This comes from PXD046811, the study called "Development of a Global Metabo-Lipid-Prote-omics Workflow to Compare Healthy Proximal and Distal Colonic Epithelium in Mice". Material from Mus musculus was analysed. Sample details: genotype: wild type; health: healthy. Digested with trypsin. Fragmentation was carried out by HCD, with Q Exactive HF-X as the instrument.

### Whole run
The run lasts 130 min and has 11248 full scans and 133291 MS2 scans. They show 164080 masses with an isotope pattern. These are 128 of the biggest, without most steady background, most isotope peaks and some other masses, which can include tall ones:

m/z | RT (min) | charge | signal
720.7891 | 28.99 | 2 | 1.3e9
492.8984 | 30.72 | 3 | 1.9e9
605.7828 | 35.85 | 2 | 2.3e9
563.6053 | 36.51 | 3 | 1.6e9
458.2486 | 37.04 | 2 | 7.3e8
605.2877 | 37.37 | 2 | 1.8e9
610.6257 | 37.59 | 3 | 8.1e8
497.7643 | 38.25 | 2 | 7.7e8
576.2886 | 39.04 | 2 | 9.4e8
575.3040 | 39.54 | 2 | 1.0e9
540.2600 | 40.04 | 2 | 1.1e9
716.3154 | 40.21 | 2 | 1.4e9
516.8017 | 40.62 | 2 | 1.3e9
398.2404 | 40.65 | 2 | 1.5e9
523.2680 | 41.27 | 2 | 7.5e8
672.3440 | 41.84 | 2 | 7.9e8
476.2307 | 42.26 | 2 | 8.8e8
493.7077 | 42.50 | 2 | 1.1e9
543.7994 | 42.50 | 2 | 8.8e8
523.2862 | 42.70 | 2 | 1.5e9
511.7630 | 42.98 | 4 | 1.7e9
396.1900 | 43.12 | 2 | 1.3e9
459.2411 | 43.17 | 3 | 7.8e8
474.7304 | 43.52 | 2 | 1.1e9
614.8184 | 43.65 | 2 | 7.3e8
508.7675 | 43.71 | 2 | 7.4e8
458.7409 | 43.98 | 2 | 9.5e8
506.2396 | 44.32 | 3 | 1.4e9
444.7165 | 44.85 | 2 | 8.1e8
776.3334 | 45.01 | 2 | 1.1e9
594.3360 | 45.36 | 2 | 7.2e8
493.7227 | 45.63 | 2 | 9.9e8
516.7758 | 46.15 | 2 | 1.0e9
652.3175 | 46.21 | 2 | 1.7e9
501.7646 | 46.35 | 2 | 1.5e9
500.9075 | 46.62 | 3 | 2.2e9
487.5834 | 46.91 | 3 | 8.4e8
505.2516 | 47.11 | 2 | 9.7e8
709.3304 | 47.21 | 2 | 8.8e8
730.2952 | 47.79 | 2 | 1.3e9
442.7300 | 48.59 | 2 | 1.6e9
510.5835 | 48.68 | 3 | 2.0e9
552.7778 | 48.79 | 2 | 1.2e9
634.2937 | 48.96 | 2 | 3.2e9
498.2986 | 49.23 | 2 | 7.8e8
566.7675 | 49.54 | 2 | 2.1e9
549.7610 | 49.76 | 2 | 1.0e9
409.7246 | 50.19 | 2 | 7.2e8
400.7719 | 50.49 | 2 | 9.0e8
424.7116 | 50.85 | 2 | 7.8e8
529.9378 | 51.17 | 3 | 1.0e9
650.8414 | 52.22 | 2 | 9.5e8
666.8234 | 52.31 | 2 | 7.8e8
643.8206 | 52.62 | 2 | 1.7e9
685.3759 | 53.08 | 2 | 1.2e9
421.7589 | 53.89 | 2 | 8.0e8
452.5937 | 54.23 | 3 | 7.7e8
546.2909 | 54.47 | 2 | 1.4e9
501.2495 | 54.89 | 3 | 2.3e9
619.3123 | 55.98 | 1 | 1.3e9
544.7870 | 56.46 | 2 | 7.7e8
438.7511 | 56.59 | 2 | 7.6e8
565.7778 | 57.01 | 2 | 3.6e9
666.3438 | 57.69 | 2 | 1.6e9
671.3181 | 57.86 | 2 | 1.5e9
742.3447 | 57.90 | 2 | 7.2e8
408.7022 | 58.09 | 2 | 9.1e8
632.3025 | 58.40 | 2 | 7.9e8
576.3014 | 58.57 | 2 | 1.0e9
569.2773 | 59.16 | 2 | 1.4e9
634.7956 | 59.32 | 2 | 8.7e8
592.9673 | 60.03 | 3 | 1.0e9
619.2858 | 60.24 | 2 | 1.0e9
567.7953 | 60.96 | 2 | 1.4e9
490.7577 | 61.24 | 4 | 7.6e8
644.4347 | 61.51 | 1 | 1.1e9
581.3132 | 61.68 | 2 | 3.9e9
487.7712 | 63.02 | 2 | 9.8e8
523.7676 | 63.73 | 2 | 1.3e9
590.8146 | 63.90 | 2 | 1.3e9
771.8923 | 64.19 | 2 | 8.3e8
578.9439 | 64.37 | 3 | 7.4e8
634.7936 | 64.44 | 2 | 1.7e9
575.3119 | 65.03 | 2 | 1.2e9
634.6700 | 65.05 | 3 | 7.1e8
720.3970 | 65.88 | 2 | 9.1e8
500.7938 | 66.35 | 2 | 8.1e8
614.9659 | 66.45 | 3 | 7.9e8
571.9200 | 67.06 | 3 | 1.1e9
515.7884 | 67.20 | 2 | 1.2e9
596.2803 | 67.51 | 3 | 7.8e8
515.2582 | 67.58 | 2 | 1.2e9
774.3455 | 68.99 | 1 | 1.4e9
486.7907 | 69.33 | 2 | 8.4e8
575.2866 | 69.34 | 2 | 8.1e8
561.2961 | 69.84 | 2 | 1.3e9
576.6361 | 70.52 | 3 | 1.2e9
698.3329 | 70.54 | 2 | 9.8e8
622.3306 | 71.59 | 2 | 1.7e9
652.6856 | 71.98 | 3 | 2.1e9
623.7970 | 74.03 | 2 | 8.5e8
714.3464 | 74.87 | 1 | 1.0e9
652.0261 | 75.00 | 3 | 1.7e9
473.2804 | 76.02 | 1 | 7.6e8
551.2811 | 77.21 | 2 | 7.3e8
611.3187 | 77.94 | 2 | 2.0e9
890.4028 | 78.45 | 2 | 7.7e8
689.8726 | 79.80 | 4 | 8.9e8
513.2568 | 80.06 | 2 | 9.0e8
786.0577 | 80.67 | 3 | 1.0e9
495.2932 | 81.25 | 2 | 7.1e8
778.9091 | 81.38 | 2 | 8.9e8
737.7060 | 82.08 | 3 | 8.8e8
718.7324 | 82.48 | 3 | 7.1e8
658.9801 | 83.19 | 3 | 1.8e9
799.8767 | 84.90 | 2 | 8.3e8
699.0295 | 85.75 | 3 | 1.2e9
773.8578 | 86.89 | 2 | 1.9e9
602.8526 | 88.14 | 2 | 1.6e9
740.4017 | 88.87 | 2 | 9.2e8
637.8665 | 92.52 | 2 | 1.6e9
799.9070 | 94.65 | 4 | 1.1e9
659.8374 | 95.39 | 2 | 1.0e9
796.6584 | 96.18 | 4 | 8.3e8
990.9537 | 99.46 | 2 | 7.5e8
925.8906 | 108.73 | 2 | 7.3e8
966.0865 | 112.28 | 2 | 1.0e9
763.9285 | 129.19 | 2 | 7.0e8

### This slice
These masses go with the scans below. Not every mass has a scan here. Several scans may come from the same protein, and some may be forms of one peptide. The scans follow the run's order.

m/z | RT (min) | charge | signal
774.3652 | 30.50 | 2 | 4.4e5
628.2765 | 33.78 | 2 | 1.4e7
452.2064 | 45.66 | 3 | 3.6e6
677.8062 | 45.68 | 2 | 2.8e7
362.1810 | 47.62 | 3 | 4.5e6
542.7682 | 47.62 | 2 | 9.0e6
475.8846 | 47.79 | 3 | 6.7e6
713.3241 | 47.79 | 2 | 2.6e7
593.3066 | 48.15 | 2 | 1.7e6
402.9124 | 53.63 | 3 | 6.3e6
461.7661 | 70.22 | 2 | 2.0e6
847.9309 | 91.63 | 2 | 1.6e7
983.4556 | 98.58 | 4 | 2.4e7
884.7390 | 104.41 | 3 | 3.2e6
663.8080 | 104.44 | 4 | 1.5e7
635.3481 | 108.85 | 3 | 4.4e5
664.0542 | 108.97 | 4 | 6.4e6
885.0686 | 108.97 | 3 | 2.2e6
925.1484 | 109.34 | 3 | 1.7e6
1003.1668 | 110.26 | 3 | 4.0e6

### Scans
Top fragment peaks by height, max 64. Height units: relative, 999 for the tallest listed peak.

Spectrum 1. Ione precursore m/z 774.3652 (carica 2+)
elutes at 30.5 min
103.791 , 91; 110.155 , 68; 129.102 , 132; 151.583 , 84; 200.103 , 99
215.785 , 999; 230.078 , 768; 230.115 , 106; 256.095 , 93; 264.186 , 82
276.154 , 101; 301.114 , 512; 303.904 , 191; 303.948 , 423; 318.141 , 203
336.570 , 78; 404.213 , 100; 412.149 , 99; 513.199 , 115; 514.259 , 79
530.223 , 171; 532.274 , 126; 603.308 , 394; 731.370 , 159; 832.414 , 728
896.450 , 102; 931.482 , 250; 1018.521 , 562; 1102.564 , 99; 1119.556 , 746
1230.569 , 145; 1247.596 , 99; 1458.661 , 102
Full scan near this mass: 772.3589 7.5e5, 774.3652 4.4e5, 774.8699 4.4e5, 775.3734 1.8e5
Marked peaks:
- y2, 276.154
- y3, 404.213
- y4, 532.274
- y5, 603.308
- y6, 731.370
- y7, 832.414
- y8, 931.482
- y9, 1018.521
- y10, 1119.556
- b2, 230.078
- b3, 301.114
- b5, 530.223
- y1-H2O, 129.102
- y4-H2O, 514.259
- b4-NH3, 412.149
- b5-NH3, 513.199
- internal AQ, 200.103
- internal QT, 230.115
Proposed peptides:
1. DNAQTSVTQAQQEK (prob. 90%)
From: Nuclear mitotic apparatus protein 1 (Numa1, E9Q7G0)

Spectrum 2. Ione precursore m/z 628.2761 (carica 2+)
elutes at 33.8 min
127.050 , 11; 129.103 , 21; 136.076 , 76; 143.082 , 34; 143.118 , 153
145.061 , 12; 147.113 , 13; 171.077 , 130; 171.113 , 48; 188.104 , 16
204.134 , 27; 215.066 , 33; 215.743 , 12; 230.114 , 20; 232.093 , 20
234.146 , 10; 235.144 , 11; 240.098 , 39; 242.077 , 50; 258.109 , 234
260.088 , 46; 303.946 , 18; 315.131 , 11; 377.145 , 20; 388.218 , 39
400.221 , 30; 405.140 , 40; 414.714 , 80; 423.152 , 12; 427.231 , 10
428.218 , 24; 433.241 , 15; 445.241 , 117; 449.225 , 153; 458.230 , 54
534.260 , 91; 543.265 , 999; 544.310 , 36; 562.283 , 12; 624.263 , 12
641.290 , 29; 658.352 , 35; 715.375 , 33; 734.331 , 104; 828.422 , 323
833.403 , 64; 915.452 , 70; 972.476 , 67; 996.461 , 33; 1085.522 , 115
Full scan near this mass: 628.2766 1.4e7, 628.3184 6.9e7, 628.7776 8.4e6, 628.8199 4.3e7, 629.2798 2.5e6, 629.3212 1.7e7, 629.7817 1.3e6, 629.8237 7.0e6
Marked peaks:
- y1, 147.113
- y2, 234.146
- y6, 534.260
- y1-H2O, 129.103
- immonium Y, 136.076
Proposed peptides:
1. NDDTYLGEGGSK (prob. 50%)
From: Pappalysin 2 (Pappa2, E9PZ87), if the peptide is right

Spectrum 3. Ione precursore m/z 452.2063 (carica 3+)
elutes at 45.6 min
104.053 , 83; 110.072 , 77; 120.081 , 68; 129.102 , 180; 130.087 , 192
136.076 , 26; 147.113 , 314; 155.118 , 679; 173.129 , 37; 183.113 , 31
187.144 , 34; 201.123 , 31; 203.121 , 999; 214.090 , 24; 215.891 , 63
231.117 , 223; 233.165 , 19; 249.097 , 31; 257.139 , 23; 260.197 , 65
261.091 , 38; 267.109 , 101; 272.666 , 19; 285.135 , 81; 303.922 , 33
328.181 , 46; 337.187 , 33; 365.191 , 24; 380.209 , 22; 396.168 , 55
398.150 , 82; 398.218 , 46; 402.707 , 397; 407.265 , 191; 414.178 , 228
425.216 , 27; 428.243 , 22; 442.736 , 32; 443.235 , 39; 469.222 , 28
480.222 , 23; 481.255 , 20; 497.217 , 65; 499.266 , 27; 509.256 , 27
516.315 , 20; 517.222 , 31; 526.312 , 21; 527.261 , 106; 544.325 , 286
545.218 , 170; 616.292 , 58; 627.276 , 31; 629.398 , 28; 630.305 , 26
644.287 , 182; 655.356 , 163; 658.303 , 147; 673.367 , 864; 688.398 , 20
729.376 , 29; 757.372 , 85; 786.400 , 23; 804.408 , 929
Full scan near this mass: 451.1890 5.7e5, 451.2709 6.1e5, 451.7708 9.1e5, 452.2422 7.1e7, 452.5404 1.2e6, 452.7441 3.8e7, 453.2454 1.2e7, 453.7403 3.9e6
Marked peaks:
- y3, 425.216
- b5, 480.222
- b6, 627.276
- immonium H, 110.072
- immonium F, 120.081
- immonium Y, 136.076
Proposed peptides:
1. HADGVFTSDYSR (prob. 90%)
From: VIP peptides (Vip, P32648)
Probable second peptide in the scan: VMEHFIK (2+), giving y1 147.113, b2 231.117, y2 260.197, y3 407.265, b4 497.217, y4 544.325, b5 644.287, y5 673.367, b6 757.372, y6 804.408

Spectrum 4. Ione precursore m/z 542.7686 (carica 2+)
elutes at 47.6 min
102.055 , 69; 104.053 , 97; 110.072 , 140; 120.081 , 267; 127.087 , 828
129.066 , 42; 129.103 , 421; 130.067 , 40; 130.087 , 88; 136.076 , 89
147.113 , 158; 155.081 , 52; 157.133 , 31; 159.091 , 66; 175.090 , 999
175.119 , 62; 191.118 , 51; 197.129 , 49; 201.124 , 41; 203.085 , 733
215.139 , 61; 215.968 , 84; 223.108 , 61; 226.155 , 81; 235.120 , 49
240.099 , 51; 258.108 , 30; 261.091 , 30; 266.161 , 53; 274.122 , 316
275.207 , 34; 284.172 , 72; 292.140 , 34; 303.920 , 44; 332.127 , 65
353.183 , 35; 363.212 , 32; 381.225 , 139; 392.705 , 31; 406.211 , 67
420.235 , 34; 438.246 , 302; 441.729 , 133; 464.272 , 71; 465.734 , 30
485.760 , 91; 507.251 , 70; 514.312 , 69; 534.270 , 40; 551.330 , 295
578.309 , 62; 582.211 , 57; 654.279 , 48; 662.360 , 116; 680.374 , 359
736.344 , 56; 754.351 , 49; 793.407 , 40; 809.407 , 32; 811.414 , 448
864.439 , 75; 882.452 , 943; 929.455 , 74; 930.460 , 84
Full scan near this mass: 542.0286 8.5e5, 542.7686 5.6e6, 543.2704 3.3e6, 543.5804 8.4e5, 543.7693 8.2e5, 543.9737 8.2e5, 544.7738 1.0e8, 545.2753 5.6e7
Marked peaks:
- y1, 147.113
- y2, 284.172
- y3, 381.225
- y4, 438.246
- y5, 551.330
- y6, 680.374
- y7, 811.414
- y7^2, 406.211
- y8, 882.452
- y8^2, 441.729
- y9^2, 507.251
- b2, 203.085
- b3, 274.122
- y1-H2O, 129.103
- y1-NH3, 130.087
- y2-H2O, 266.161
- y3-H2O, 363.212
- y4-H2O, 420.235
- y6-H2O, 662.360
- y7-H2O, 793.407
- y8-H2O, 864.439
- a2, 175.090
- internal GP-CO, 127.087
- internal GP, 155.081
- internal PH, 235.120
- internal ME, 261.091
- internal GPH, 292.140
- internal AME, 332.127
- immonium E, 102.055
- immonium M, 104.053
- immonium H, 110.072
Proposed peptides:
1. AMAMELGPHK (prob. 99%)
From: Carbonyl reductase [NADPH] 2 (Cbr2, P08074)

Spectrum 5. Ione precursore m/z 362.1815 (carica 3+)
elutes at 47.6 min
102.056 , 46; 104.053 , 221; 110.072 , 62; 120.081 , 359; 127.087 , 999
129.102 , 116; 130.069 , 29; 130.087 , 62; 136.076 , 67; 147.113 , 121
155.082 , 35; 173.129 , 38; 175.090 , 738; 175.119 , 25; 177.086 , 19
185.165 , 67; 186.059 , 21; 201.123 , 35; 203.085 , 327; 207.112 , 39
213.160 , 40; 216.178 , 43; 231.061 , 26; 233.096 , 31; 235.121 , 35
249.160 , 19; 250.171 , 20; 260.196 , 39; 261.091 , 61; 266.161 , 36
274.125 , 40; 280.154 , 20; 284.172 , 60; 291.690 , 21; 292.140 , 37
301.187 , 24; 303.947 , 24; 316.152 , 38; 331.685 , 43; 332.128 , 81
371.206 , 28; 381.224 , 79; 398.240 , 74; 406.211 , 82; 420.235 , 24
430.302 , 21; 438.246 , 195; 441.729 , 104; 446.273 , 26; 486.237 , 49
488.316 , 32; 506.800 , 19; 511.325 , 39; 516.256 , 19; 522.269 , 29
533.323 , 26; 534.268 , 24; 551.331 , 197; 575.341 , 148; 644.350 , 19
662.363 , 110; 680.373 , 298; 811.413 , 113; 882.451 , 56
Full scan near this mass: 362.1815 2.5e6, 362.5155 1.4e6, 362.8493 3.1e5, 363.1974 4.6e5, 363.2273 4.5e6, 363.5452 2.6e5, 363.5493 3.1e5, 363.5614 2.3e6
Same neutral mass as scan 4, in a different charge state and at about the same time. The peaks in common include that scan's y3, y4, y5, y6, y7, y7^2, y8 and y8^2.
Marked peaks:
- y1, 147.113
- y2, 284.172
- y3, 381.224
- y4, 438.246
- y5, 551.331
- y6, 680.373
- y7, 811.413
- y7^2, 406.211
- y8, 882.451
- y8^2, 441.729
- b2, 203.085
- b3, 274.125
- y1-H2O, 129.102
- y1-NH3, 130.087
- y2-H2O, 266.161
- y4-H2O, 420.235
- y6-H2O, 662.363
- y6-H2O^2, 331.685
- a2, 175.090
- internal GP-CO, 127.087
- internal GP, 155.082
- internal ME-CO, 233.096
- internal PH, 235.121
- internal ME, 261.091
- internal GPH, 292.140
- internal AME, 332.128
- immonium E, 102.056
- immonium M, 104.053
- immonium H, 110.072
Proposed peptides:
1. AMAMELGPHK (prob. 99%)
From: Carbonyl reductase [NADPH] 2 (Cbr2, P08074)

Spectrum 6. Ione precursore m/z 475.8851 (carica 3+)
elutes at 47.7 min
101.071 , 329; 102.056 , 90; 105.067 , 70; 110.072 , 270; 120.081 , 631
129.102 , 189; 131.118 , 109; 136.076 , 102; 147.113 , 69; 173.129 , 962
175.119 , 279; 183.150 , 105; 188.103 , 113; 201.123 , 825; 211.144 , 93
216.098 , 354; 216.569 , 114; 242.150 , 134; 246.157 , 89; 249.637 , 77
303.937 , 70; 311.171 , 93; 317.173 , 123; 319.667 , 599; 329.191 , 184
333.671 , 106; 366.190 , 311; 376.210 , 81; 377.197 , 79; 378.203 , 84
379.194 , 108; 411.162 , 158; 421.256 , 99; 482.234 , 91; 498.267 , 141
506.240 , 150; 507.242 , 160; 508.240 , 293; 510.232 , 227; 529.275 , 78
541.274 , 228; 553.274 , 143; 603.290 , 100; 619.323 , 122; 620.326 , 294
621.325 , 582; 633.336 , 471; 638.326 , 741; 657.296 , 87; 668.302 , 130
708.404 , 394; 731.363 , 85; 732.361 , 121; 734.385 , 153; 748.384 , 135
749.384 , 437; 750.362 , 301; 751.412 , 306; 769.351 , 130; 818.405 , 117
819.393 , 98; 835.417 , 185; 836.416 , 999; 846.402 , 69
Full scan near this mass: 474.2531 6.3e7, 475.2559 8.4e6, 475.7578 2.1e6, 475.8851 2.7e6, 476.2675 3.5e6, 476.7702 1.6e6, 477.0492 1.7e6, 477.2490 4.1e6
Marked peaks:
- y1, 175.119
- y4, 553.274
- y5, 668.302
- y6, 769.351
- b4, 411.162
- b5, 510.232
- b6, 657.296
- a5, 482.234
- immonium H, 110.072
- immonium F, 120.081
- immonium Y, 136.076
Proposed peptides:
1. HSDAVFTDNYTR (prob. 99%)
From: VIP peptides (Vip, P32648)
Probable second peptide in the scan: TVLPPDGPR (2+), giving b2 201.123, y3 329.191, y5 541.274, y6 638.326, y7 751.412

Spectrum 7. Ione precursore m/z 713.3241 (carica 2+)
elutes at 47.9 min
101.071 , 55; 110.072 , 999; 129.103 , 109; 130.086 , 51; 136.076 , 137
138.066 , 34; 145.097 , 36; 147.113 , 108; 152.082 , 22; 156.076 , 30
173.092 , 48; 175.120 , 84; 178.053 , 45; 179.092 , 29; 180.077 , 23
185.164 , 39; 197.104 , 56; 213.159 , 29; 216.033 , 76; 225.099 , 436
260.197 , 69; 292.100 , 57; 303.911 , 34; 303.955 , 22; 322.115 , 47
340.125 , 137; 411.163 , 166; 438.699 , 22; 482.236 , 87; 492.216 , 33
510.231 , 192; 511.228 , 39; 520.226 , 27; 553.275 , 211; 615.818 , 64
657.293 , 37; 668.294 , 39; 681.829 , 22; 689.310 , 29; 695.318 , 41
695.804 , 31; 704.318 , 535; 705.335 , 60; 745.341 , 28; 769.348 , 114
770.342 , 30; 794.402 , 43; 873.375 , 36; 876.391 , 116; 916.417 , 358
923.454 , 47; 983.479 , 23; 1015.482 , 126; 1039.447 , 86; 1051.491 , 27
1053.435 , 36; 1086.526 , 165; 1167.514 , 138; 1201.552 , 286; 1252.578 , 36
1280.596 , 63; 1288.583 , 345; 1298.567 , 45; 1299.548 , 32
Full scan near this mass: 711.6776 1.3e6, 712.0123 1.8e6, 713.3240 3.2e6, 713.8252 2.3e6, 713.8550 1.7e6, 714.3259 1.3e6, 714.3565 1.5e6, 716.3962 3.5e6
Same neutral mass as scan 6, at another charge and at about the same time. Shared peaks include that scan's b4, b5, y1, y4, y5 and y6.
Marked peaks:
- y1, 175.120
- y4, 553.275
- y5, 668.294
- y6, 769.348
- y7, 916.417
- y8, 1015.482
- y9, 1086.526
- y10, 1201.552
- y11, 1288.583
- b2, 225.099
- b3, 340.125
- b4, 411.163
- b5, 510.231
- b8, 873.375
- b3-H2O, 322.115
- b5-H2O, 492.216
- a2, 197.104
- a5, 482.236
- parent-H2O^2, 704.318
- immonium H, 110.072
- immonium Y, 136.076
Proposed peptides:
1. HSDAVFTDNYTR (prob. 99%)
From: VIP peptides (Vip, P32648)
Probable second peptide in the scan: SRAEAETMYQIK (2+), giving y1 147.113, y2 260.197, b8 876.391, b9 1039.447, b10 1167.514, b11 1280.596

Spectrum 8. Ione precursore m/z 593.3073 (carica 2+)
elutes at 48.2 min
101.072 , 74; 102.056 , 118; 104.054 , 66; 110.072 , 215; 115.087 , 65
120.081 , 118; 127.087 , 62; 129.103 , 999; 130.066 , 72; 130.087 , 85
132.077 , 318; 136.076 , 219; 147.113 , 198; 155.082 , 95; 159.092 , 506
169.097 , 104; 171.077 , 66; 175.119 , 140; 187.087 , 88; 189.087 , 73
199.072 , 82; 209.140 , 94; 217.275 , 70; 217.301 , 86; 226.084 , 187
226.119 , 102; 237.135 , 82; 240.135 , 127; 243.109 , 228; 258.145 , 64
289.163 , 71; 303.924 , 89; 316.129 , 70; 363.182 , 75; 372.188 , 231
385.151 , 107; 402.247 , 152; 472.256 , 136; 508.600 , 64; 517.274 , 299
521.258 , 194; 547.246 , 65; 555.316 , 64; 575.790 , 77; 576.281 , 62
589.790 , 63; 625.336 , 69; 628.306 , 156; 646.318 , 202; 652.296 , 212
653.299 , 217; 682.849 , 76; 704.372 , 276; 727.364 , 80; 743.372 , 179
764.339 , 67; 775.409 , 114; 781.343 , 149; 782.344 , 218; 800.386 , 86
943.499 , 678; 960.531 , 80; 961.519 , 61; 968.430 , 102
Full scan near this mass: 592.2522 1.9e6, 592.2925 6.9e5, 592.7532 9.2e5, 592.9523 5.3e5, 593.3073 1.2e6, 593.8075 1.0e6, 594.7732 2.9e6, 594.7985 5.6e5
Marked peaks:
- y1, 175.119
- y2, 289.163
- y3, 402.247
- y4, 517.274
- y8, 943.499
- y8^2, 472.256
- b2, 243.109
- b2-NH3, 226.084
- a1, 101.072
Proposed peptides:
1. QNAQNLDLNR (prob. 50%)
From: Carboxypeptidase Z (Cpz, Q8R4V4), if the peptide is right

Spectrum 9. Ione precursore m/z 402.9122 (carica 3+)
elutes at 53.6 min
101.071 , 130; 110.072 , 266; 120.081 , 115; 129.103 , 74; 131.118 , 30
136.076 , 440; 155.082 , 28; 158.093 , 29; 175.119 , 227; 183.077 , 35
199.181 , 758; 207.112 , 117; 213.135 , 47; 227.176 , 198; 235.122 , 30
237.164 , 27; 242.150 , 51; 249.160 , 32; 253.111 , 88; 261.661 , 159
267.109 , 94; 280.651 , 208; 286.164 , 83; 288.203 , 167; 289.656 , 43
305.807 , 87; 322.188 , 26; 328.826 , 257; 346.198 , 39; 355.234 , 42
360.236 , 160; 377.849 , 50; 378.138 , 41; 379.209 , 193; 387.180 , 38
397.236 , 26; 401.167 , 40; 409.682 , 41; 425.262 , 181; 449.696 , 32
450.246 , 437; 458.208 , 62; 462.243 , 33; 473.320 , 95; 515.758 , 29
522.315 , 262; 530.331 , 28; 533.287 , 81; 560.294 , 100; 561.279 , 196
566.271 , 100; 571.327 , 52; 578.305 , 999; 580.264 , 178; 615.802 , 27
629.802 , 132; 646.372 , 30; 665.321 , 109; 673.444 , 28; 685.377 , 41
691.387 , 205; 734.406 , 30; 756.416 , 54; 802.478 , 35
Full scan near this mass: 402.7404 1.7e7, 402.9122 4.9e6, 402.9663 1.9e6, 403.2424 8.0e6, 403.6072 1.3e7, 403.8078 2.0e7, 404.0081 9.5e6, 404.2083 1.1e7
Marked peaks:
- y1, 175.119
- y3, 360.236
- y4, 473.320
- y4^2, 237.164
- y7, 802.478
- b6, 734.406
- y1-NH3, 158.093
- parent-NH3^3, 397.236
- immonium Y, 136.076
Proposed peptides:
1. KYLESLIGKR (prob. 90%)
From: VIP peptides (Vip, P32648)
Probable second peptide in the scan: LLQAGFR (2+), giving b2 227.176, y2 322.188, b3 355.234, y3 379.209, y4 450.246, y5 578.305, y6 691.387

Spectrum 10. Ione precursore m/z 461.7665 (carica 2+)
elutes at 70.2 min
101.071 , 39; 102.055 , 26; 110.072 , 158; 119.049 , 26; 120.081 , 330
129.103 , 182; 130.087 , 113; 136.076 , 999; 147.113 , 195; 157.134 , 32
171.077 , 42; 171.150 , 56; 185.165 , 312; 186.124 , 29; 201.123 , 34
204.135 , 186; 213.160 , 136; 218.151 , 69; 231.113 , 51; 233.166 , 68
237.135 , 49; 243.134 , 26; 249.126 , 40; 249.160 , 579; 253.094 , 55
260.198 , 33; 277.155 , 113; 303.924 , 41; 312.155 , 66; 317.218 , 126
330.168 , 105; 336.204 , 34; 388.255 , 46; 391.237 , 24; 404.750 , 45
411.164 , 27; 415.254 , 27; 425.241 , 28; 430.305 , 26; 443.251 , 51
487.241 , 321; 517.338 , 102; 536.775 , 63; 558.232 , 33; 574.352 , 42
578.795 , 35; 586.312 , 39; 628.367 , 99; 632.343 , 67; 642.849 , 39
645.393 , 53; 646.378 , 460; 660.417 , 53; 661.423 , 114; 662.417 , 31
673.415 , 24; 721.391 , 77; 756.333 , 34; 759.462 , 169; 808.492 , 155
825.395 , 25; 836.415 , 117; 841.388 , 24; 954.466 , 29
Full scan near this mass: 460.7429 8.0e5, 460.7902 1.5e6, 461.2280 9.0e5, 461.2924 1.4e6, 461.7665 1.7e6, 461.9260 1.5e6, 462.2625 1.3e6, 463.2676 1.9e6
Marked peaks:
- y1, 147.113
- y2, 204.135
- y3, 317.218
- y4, 430.305
- y5, 517.338
- y6, 646.378
- y7, 759.462
- b2, 277.155
- y1-H2O, 129.103
- y1-NH3, 130.087
- y2-H2O, 186.124
- y6-H2O, 628.367
- a2, 249.160
- internal SL, 201.123
- internal LE, 243.134
- internal LES-H2O, 312.155
- internal LES, 330.168
- internal LESL, 443.251
- immonium E, 102.055
- immonium Y, 136.076
Proposed peptides:
1. YLESLIGK (prob. 98%)
From: VIP peptides (Vip, P32648) (or a close relative)

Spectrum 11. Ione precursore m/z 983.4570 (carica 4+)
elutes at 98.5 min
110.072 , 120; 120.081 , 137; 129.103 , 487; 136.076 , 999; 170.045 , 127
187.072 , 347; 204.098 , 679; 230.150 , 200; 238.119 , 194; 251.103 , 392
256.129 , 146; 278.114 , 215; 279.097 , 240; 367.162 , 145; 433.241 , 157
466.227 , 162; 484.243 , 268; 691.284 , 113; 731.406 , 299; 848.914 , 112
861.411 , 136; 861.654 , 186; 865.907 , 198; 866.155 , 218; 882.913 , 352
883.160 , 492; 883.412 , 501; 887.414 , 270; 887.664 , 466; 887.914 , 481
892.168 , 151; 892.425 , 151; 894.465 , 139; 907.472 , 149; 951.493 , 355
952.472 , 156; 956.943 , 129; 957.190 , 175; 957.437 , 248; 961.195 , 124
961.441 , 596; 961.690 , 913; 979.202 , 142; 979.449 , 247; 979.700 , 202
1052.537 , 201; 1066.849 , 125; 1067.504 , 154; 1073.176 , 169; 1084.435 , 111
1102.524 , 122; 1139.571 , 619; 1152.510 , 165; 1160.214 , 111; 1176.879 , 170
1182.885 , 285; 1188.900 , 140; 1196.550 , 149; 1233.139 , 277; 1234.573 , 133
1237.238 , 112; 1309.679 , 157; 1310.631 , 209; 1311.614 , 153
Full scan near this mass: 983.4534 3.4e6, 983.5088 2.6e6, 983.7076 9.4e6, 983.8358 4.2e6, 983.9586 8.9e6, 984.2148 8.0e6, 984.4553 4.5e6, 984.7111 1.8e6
Marked peaks:
- y2, 204.098
- y3, 367.162
- y12, 1152.510
- y23^2, 1196.550
- b2, 279.097
- b6, 691.284
- b9, 1084.435
- b11, 1310.631
- b33^3, 1188.900
- y2-NH3, 187.072
- a2, 251.103
- parent-NH3^4, 979.202
- immonium H, 110.072
- immonium F, 120.081
- immonium Y, 136.076
- parent-NH3^4 13C, 979.449
- parent-NH3^4 13C2, 979.700
Proposed peptides:
1. DYFGAHTYELLTKPGEFIHTNWTGHGGSVSSSSYNA (prob. 60%)
From: 6-phosphogluconate dehydrogenase, decarboxylating (Pgd, Q9DCD0), if the peptide is right

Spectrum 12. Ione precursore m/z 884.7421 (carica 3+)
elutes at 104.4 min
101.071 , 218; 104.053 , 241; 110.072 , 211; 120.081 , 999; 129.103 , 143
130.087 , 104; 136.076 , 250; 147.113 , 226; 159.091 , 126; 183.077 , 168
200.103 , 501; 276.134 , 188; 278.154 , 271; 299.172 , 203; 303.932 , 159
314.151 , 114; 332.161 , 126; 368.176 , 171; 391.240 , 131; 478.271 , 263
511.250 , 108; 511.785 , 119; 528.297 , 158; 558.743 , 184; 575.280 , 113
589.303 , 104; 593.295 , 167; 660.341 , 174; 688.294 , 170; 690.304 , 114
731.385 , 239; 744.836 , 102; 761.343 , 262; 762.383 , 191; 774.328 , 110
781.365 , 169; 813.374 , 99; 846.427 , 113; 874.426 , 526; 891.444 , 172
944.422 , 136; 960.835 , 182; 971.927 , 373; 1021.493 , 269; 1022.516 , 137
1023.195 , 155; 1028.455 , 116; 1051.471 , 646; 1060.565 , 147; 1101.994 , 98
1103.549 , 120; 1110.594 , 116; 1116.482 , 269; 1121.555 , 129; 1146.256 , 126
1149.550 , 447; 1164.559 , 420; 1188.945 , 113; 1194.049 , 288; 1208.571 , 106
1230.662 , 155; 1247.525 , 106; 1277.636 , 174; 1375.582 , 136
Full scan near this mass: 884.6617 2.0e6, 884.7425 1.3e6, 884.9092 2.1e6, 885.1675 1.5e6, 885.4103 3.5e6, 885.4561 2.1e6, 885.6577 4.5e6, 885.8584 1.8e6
Marked peaks:
- y1, 147.113
- y2, 278.154
- y3, 391.240
- y4, 528.297
- y7, 891.444
- y8, 1051.471
- y9, 1164.559
- y10, 1277.636
- b3, 368.176
- b7, 781.365
- b8, 944.422
- b10, 1116.482
- b10^2, 558.743
- b11, 1247.525
- b12, 1375.582
- b12^2, 688.294
- b13^2, 744.836
- y1-H2O, 129.103
- y1-NH3, 130.087
- immonium Q, 101.071
- immonium M, 104.053
- immonium H, 110.072
- immonium Y, 136.076
Proposed peptides:
1. MVHNGIEYGDMQLIC(cam)EAYHLMK (prob. 99%)
From: 6-phosphogluconate dehydrogenase, decarboxylating (Pgd, Q9DCD0)
Probable second peptide in the scan: FRC(cam)PEALFQPSFLGMESC(cam)GIHETTFNSIMK (4+), giving y4 478.271, b5 690.304, b6 761.343, b7 874.426, b8 1021.493, b9 1149.550

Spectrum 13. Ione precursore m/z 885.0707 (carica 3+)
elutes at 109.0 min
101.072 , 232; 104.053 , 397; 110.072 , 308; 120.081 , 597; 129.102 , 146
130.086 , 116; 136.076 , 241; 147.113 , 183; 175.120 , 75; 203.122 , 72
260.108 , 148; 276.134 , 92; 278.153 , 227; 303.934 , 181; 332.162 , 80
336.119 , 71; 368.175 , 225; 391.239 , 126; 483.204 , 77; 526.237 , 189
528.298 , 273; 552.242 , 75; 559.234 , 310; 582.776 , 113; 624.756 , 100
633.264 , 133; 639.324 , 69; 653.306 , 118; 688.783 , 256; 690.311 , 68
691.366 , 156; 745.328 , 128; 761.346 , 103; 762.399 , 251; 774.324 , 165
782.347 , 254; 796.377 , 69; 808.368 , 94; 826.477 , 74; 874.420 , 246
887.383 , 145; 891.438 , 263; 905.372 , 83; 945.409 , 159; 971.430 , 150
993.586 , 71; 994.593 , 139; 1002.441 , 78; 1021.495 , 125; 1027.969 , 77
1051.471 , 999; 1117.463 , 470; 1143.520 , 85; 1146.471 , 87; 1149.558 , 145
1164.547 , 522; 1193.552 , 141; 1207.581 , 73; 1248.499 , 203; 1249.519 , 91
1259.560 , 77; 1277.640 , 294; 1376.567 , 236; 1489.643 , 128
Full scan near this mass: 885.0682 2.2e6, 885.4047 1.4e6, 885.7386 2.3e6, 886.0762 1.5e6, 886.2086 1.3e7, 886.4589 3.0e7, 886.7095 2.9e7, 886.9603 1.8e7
Relative to scan 12, the neutral mass is about 0.99 Da heavier. Recurring here: that scan's y1, y2, y3, y4, y7, y8, y9 and y10. Moved by the same mass, divided by the ion's charge: that scan's b7 to 782.347, b8 to 945.409, b10 to 1117.463, b10^2 to 559.234, b11 to 1248.499.
Marked peaks:
- y1, 147.113
- y2, 278.153
- y3, 391.239
- y4, 528.298
- y5, 691.366
- y6, 762.399
- y7, 891.438
- y8, 1051.471
- y8^2, 526.237
- y9, 1164.547
- y9^2, 582.776
- y10, 1277.640
- y10^2, 639.324
- y19^2, 1143.520
- y20^3, 808.368
- b3, 368.175
- b4, 483.204
- b6, 653.306
- b7, 782.347
- b8, 945.409
- b9, 1002.441
- b10, 1117.463
- b10^2, 559.234
- b11, 1248.499
- b11^2, 624.756
- b12, 1376.567
- b12^2, 688.783
- b13, 1489.643
- b13^2, 745.328
- y1-H2O, 129.102
- y1-NH3, 130.086
- y7-NH3, 874.420
- a2, 203.122
- internal MQ, 260.108
- internal YGD, 336.119
- immonium Q, 101.072
- immonium M, 104.053
- immonium H, 110.072
- immonium Y, 136.076
Proposed peptides:
1. MVHN(deam)GIEYGDMQLIC(cam)EAYHLMK (prob. 99%)
From: 6-phosphogluconate dehydrogenase, decarboxylating (Pgd, Q9DCD0)

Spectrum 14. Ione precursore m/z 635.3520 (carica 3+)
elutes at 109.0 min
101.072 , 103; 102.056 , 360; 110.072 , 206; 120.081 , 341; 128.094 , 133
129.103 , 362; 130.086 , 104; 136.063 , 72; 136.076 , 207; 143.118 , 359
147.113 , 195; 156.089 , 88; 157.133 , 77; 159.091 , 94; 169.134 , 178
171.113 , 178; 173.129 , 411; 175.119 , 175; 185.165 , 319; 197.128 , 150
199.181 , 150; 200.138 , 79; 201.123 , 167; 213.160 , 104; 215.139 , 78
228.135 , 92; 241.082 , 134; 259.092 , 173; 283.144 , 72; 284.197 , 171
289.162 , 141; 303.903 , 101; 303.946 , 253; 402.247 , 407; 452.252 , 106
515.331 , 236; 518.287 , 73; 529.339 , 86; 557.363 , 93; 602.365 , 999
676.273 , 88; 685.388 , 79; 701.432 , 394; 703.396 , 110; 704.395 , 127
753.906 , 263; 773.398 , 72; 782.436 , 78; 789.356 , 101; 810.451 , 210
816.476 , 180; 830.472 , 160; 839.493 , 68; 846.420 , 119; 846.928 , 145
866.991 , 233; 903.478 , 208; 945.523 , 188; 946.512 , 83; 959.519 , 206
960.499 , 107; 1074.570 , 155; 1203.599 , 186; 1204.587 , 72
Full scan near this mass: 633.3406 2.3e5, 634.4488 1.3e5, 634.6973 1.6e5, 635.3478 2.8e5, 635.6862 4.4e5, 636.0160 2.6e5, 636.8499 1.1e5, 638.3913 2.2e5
Marked peaks:
- y1, 175.119
- y2, 289.162
- y3, 402.247
- y4, 515.331
- y5, 602.365
- y6, 701.432
- y7, 830.472
- y8, 959.519
- b5, 529.339
- b7, 703.396
- b8, 816.476
- b9, 945.523
- b10, 1074.570
- b11, 1203.599
- b7-H2O, 685.388
- immonium E, 102.056
Proposed peptides:
1. KSSLISSLEEEVSILNR (prob. 99%)
From: Nuclear mitotic apparatus protein 1 (Numa1, E9Q7G0)

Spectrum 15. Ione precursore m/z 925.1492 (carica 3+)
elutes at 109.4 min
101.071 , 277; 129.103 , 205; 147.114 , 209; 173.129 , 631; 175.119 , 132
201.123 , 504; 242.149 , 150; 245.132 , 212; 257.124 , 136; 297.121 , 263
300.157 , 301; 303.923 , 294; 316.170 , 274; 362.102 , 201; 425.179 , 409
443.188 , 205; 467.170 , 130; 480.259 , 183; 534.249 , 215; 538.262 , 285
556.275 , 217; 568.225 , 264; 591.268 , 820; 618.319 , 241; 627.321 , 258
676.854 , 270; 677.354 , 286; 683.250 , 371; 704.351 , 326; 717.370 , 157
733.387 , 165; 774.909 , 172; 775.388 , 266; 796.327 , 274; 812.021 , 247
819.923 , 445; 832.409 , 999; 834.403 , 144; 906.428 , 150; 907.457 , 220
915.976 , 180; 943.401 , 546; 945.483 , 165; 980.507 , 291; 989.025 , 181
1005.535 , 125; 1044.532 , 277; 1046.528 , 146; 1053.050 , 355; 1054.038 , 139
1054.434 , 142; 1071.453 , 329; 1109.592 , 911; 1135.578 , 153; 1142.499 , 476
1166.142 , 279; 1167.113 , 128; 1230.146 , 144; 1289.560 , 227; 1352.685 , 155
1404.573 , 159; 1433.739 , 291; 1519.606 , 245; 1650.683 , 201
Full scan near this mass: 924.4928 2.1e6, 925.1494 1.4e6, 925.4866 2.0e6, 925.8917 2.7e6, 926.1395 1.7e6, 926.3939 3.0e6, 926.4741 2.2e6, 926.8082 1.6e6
Marked peaks:
- y1, 147.114
- y13^2, 819.923
- y16^2, 989.025
- y17^2, 1053.050
- y18^2, 1109.592
- y19^2, 1166.142
- b4, 443.188
- b5, 556.275
- y1-H2O, 129.103
- y16-NH3^2, 980.507
- y17-NH3^2, 1044.532
- b3-H2O, 297.121
- b4-H2O, 425.179
- b5-H2O, 538.262
- immonium Q, 101.071
Proposed peptides:
1. EGQQILQQPLPERLDFVC(cam)SFLQK (prob. 90%)
From: Nuclear mitotic apparatus protein 1 (Numa1, E9Q7G0)
Probable second peptide in the scan: TVMDDFAQFLDTC(cam)C(cam)K (2+), giving b2 201.123, y4 568.225, y5 683.250, y7 943.401, y9 1142.499

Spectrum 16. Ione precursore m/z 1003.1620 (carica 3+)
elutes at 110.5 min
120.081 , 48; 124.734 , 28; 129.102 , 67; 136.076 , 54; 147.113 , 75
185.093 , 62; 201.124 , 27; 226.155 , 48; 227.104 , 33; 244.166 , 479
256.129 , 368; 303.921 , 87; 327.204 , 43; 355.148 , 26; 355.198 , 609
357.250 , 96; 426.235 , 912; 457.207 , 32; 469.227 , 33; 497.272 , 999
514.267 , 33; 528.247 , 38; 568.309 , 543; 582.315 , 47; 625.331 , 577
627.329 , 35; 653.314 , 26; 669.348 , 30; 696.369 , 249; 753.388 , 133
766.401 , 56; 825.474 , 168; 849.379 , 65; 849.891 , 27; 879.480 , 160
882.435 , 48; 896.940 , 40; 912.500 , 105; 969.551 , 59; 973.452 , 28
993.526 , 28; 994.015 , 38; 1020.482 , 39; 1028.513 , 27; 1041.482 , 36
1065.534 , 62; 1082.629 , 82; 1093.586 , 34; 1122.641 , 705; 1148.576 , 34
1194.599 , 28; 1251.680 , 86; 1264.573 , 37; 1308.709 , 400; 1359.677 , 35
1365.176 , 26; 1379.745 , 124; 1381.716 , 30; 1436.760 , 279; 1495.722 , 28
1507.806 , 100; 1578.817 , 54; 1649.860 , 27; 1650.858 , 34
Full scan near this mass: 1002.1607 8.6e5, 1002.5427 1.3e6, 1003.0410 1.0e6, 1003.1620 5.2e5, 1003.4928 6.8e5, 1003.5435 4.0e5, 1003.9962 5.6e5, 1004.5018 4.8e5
Marked peaks:
- y8, 1020.482
- y14^2, 849.379
- b10, 969.551
- b11, 1082.629
- immonium F, 120.081
- immonium Y, 136.076
Proposed peptides:
1. RVISTGVQAGIPMPC(cam)FTTALSFYDGYR (prob. 60%)
From: 6-phosphogluconate dehydrogenase, decarboxylating (Pgd, Q9DCD0), if the peptide is right

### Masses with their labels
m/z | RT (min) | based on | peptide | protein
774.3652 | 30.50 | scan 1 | DNAQTSVTQAQQEK | Numa1
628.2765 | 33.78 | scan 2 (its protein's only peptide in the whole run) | NDDTYLGEGGSK (uncertain) | Pappa2, if the peptide is right (rests on one peptide)
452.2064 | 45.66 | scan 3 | HADGVFTSDYSR | Vip
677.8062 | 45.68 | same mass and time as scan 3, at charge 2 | HADGVFTSDYSR | Vip
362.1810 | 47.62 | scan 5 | AMAMELGPHK | Cbr2
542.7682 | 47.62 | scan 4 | AMAMELGPHK | Cbr2
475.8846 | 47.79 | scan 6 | HSDAVFTDNYTR | Vip
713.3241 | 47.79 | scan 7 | HSDAVFTDNYTR | Vip
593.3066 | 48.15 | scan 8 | QNAQNLDLNR (only a guess) | Cpz, if the peptide is right
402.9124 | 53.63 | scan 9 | KYLESLIGKR | Vip
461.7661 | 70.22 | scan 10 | YLESLIGK | Vip (or a close relative)
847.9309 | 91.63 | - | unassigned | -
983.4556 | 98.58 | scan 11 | DYFGAHTYELLTKPGEFIHTNWTGHGGSVSSSSYNA (uncertain) | Pgd, if the peptide is right
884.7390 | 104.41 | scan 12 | MVHNGIEYGDMQLIC(cam)EAYHLMK | Pgd
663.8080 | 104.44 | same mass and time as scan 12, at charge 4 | MVHNGIEYGDMQLIC(cam)EAYHLMK | Pgd
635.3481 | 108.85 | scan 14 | KSSLISSLEEEVSILNR | Numa1
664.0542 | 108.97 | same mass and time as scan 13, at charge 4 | MVHN(deam)GIEYGDMQLIC(cam)EAYHLMK | Pgd
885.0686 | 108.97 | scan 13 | MVHN(deam)GIEYGDMQLIC(cam)EAYHLMK | Pgd
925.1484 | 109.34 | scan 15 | EGQQILQQPLPERLDFVC(cam)SFLQK | Numa1
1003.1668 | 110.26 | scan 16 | RVISTGVQAGIPMPC(cam)FTTALSFYDGYR (uncertain) | Pgd, if the peptide is right

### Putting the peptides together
- Scans 1, 14 and 15: 3 peptides of Nuclear mitotic apparatus protein 1 (Numa1, E9Q7G0). These scans cover residues 48-70, 626-639 and 1219-1235 of its 2094 residues.
- Scans 3, 6, 7, 9 and 10: 4 peptides of VIP peptides (Vip, P32648). These scans cover residues 81-92, 101-110 and 125-136 of its 170 residues. 1 of the peptides could also come from a close relative.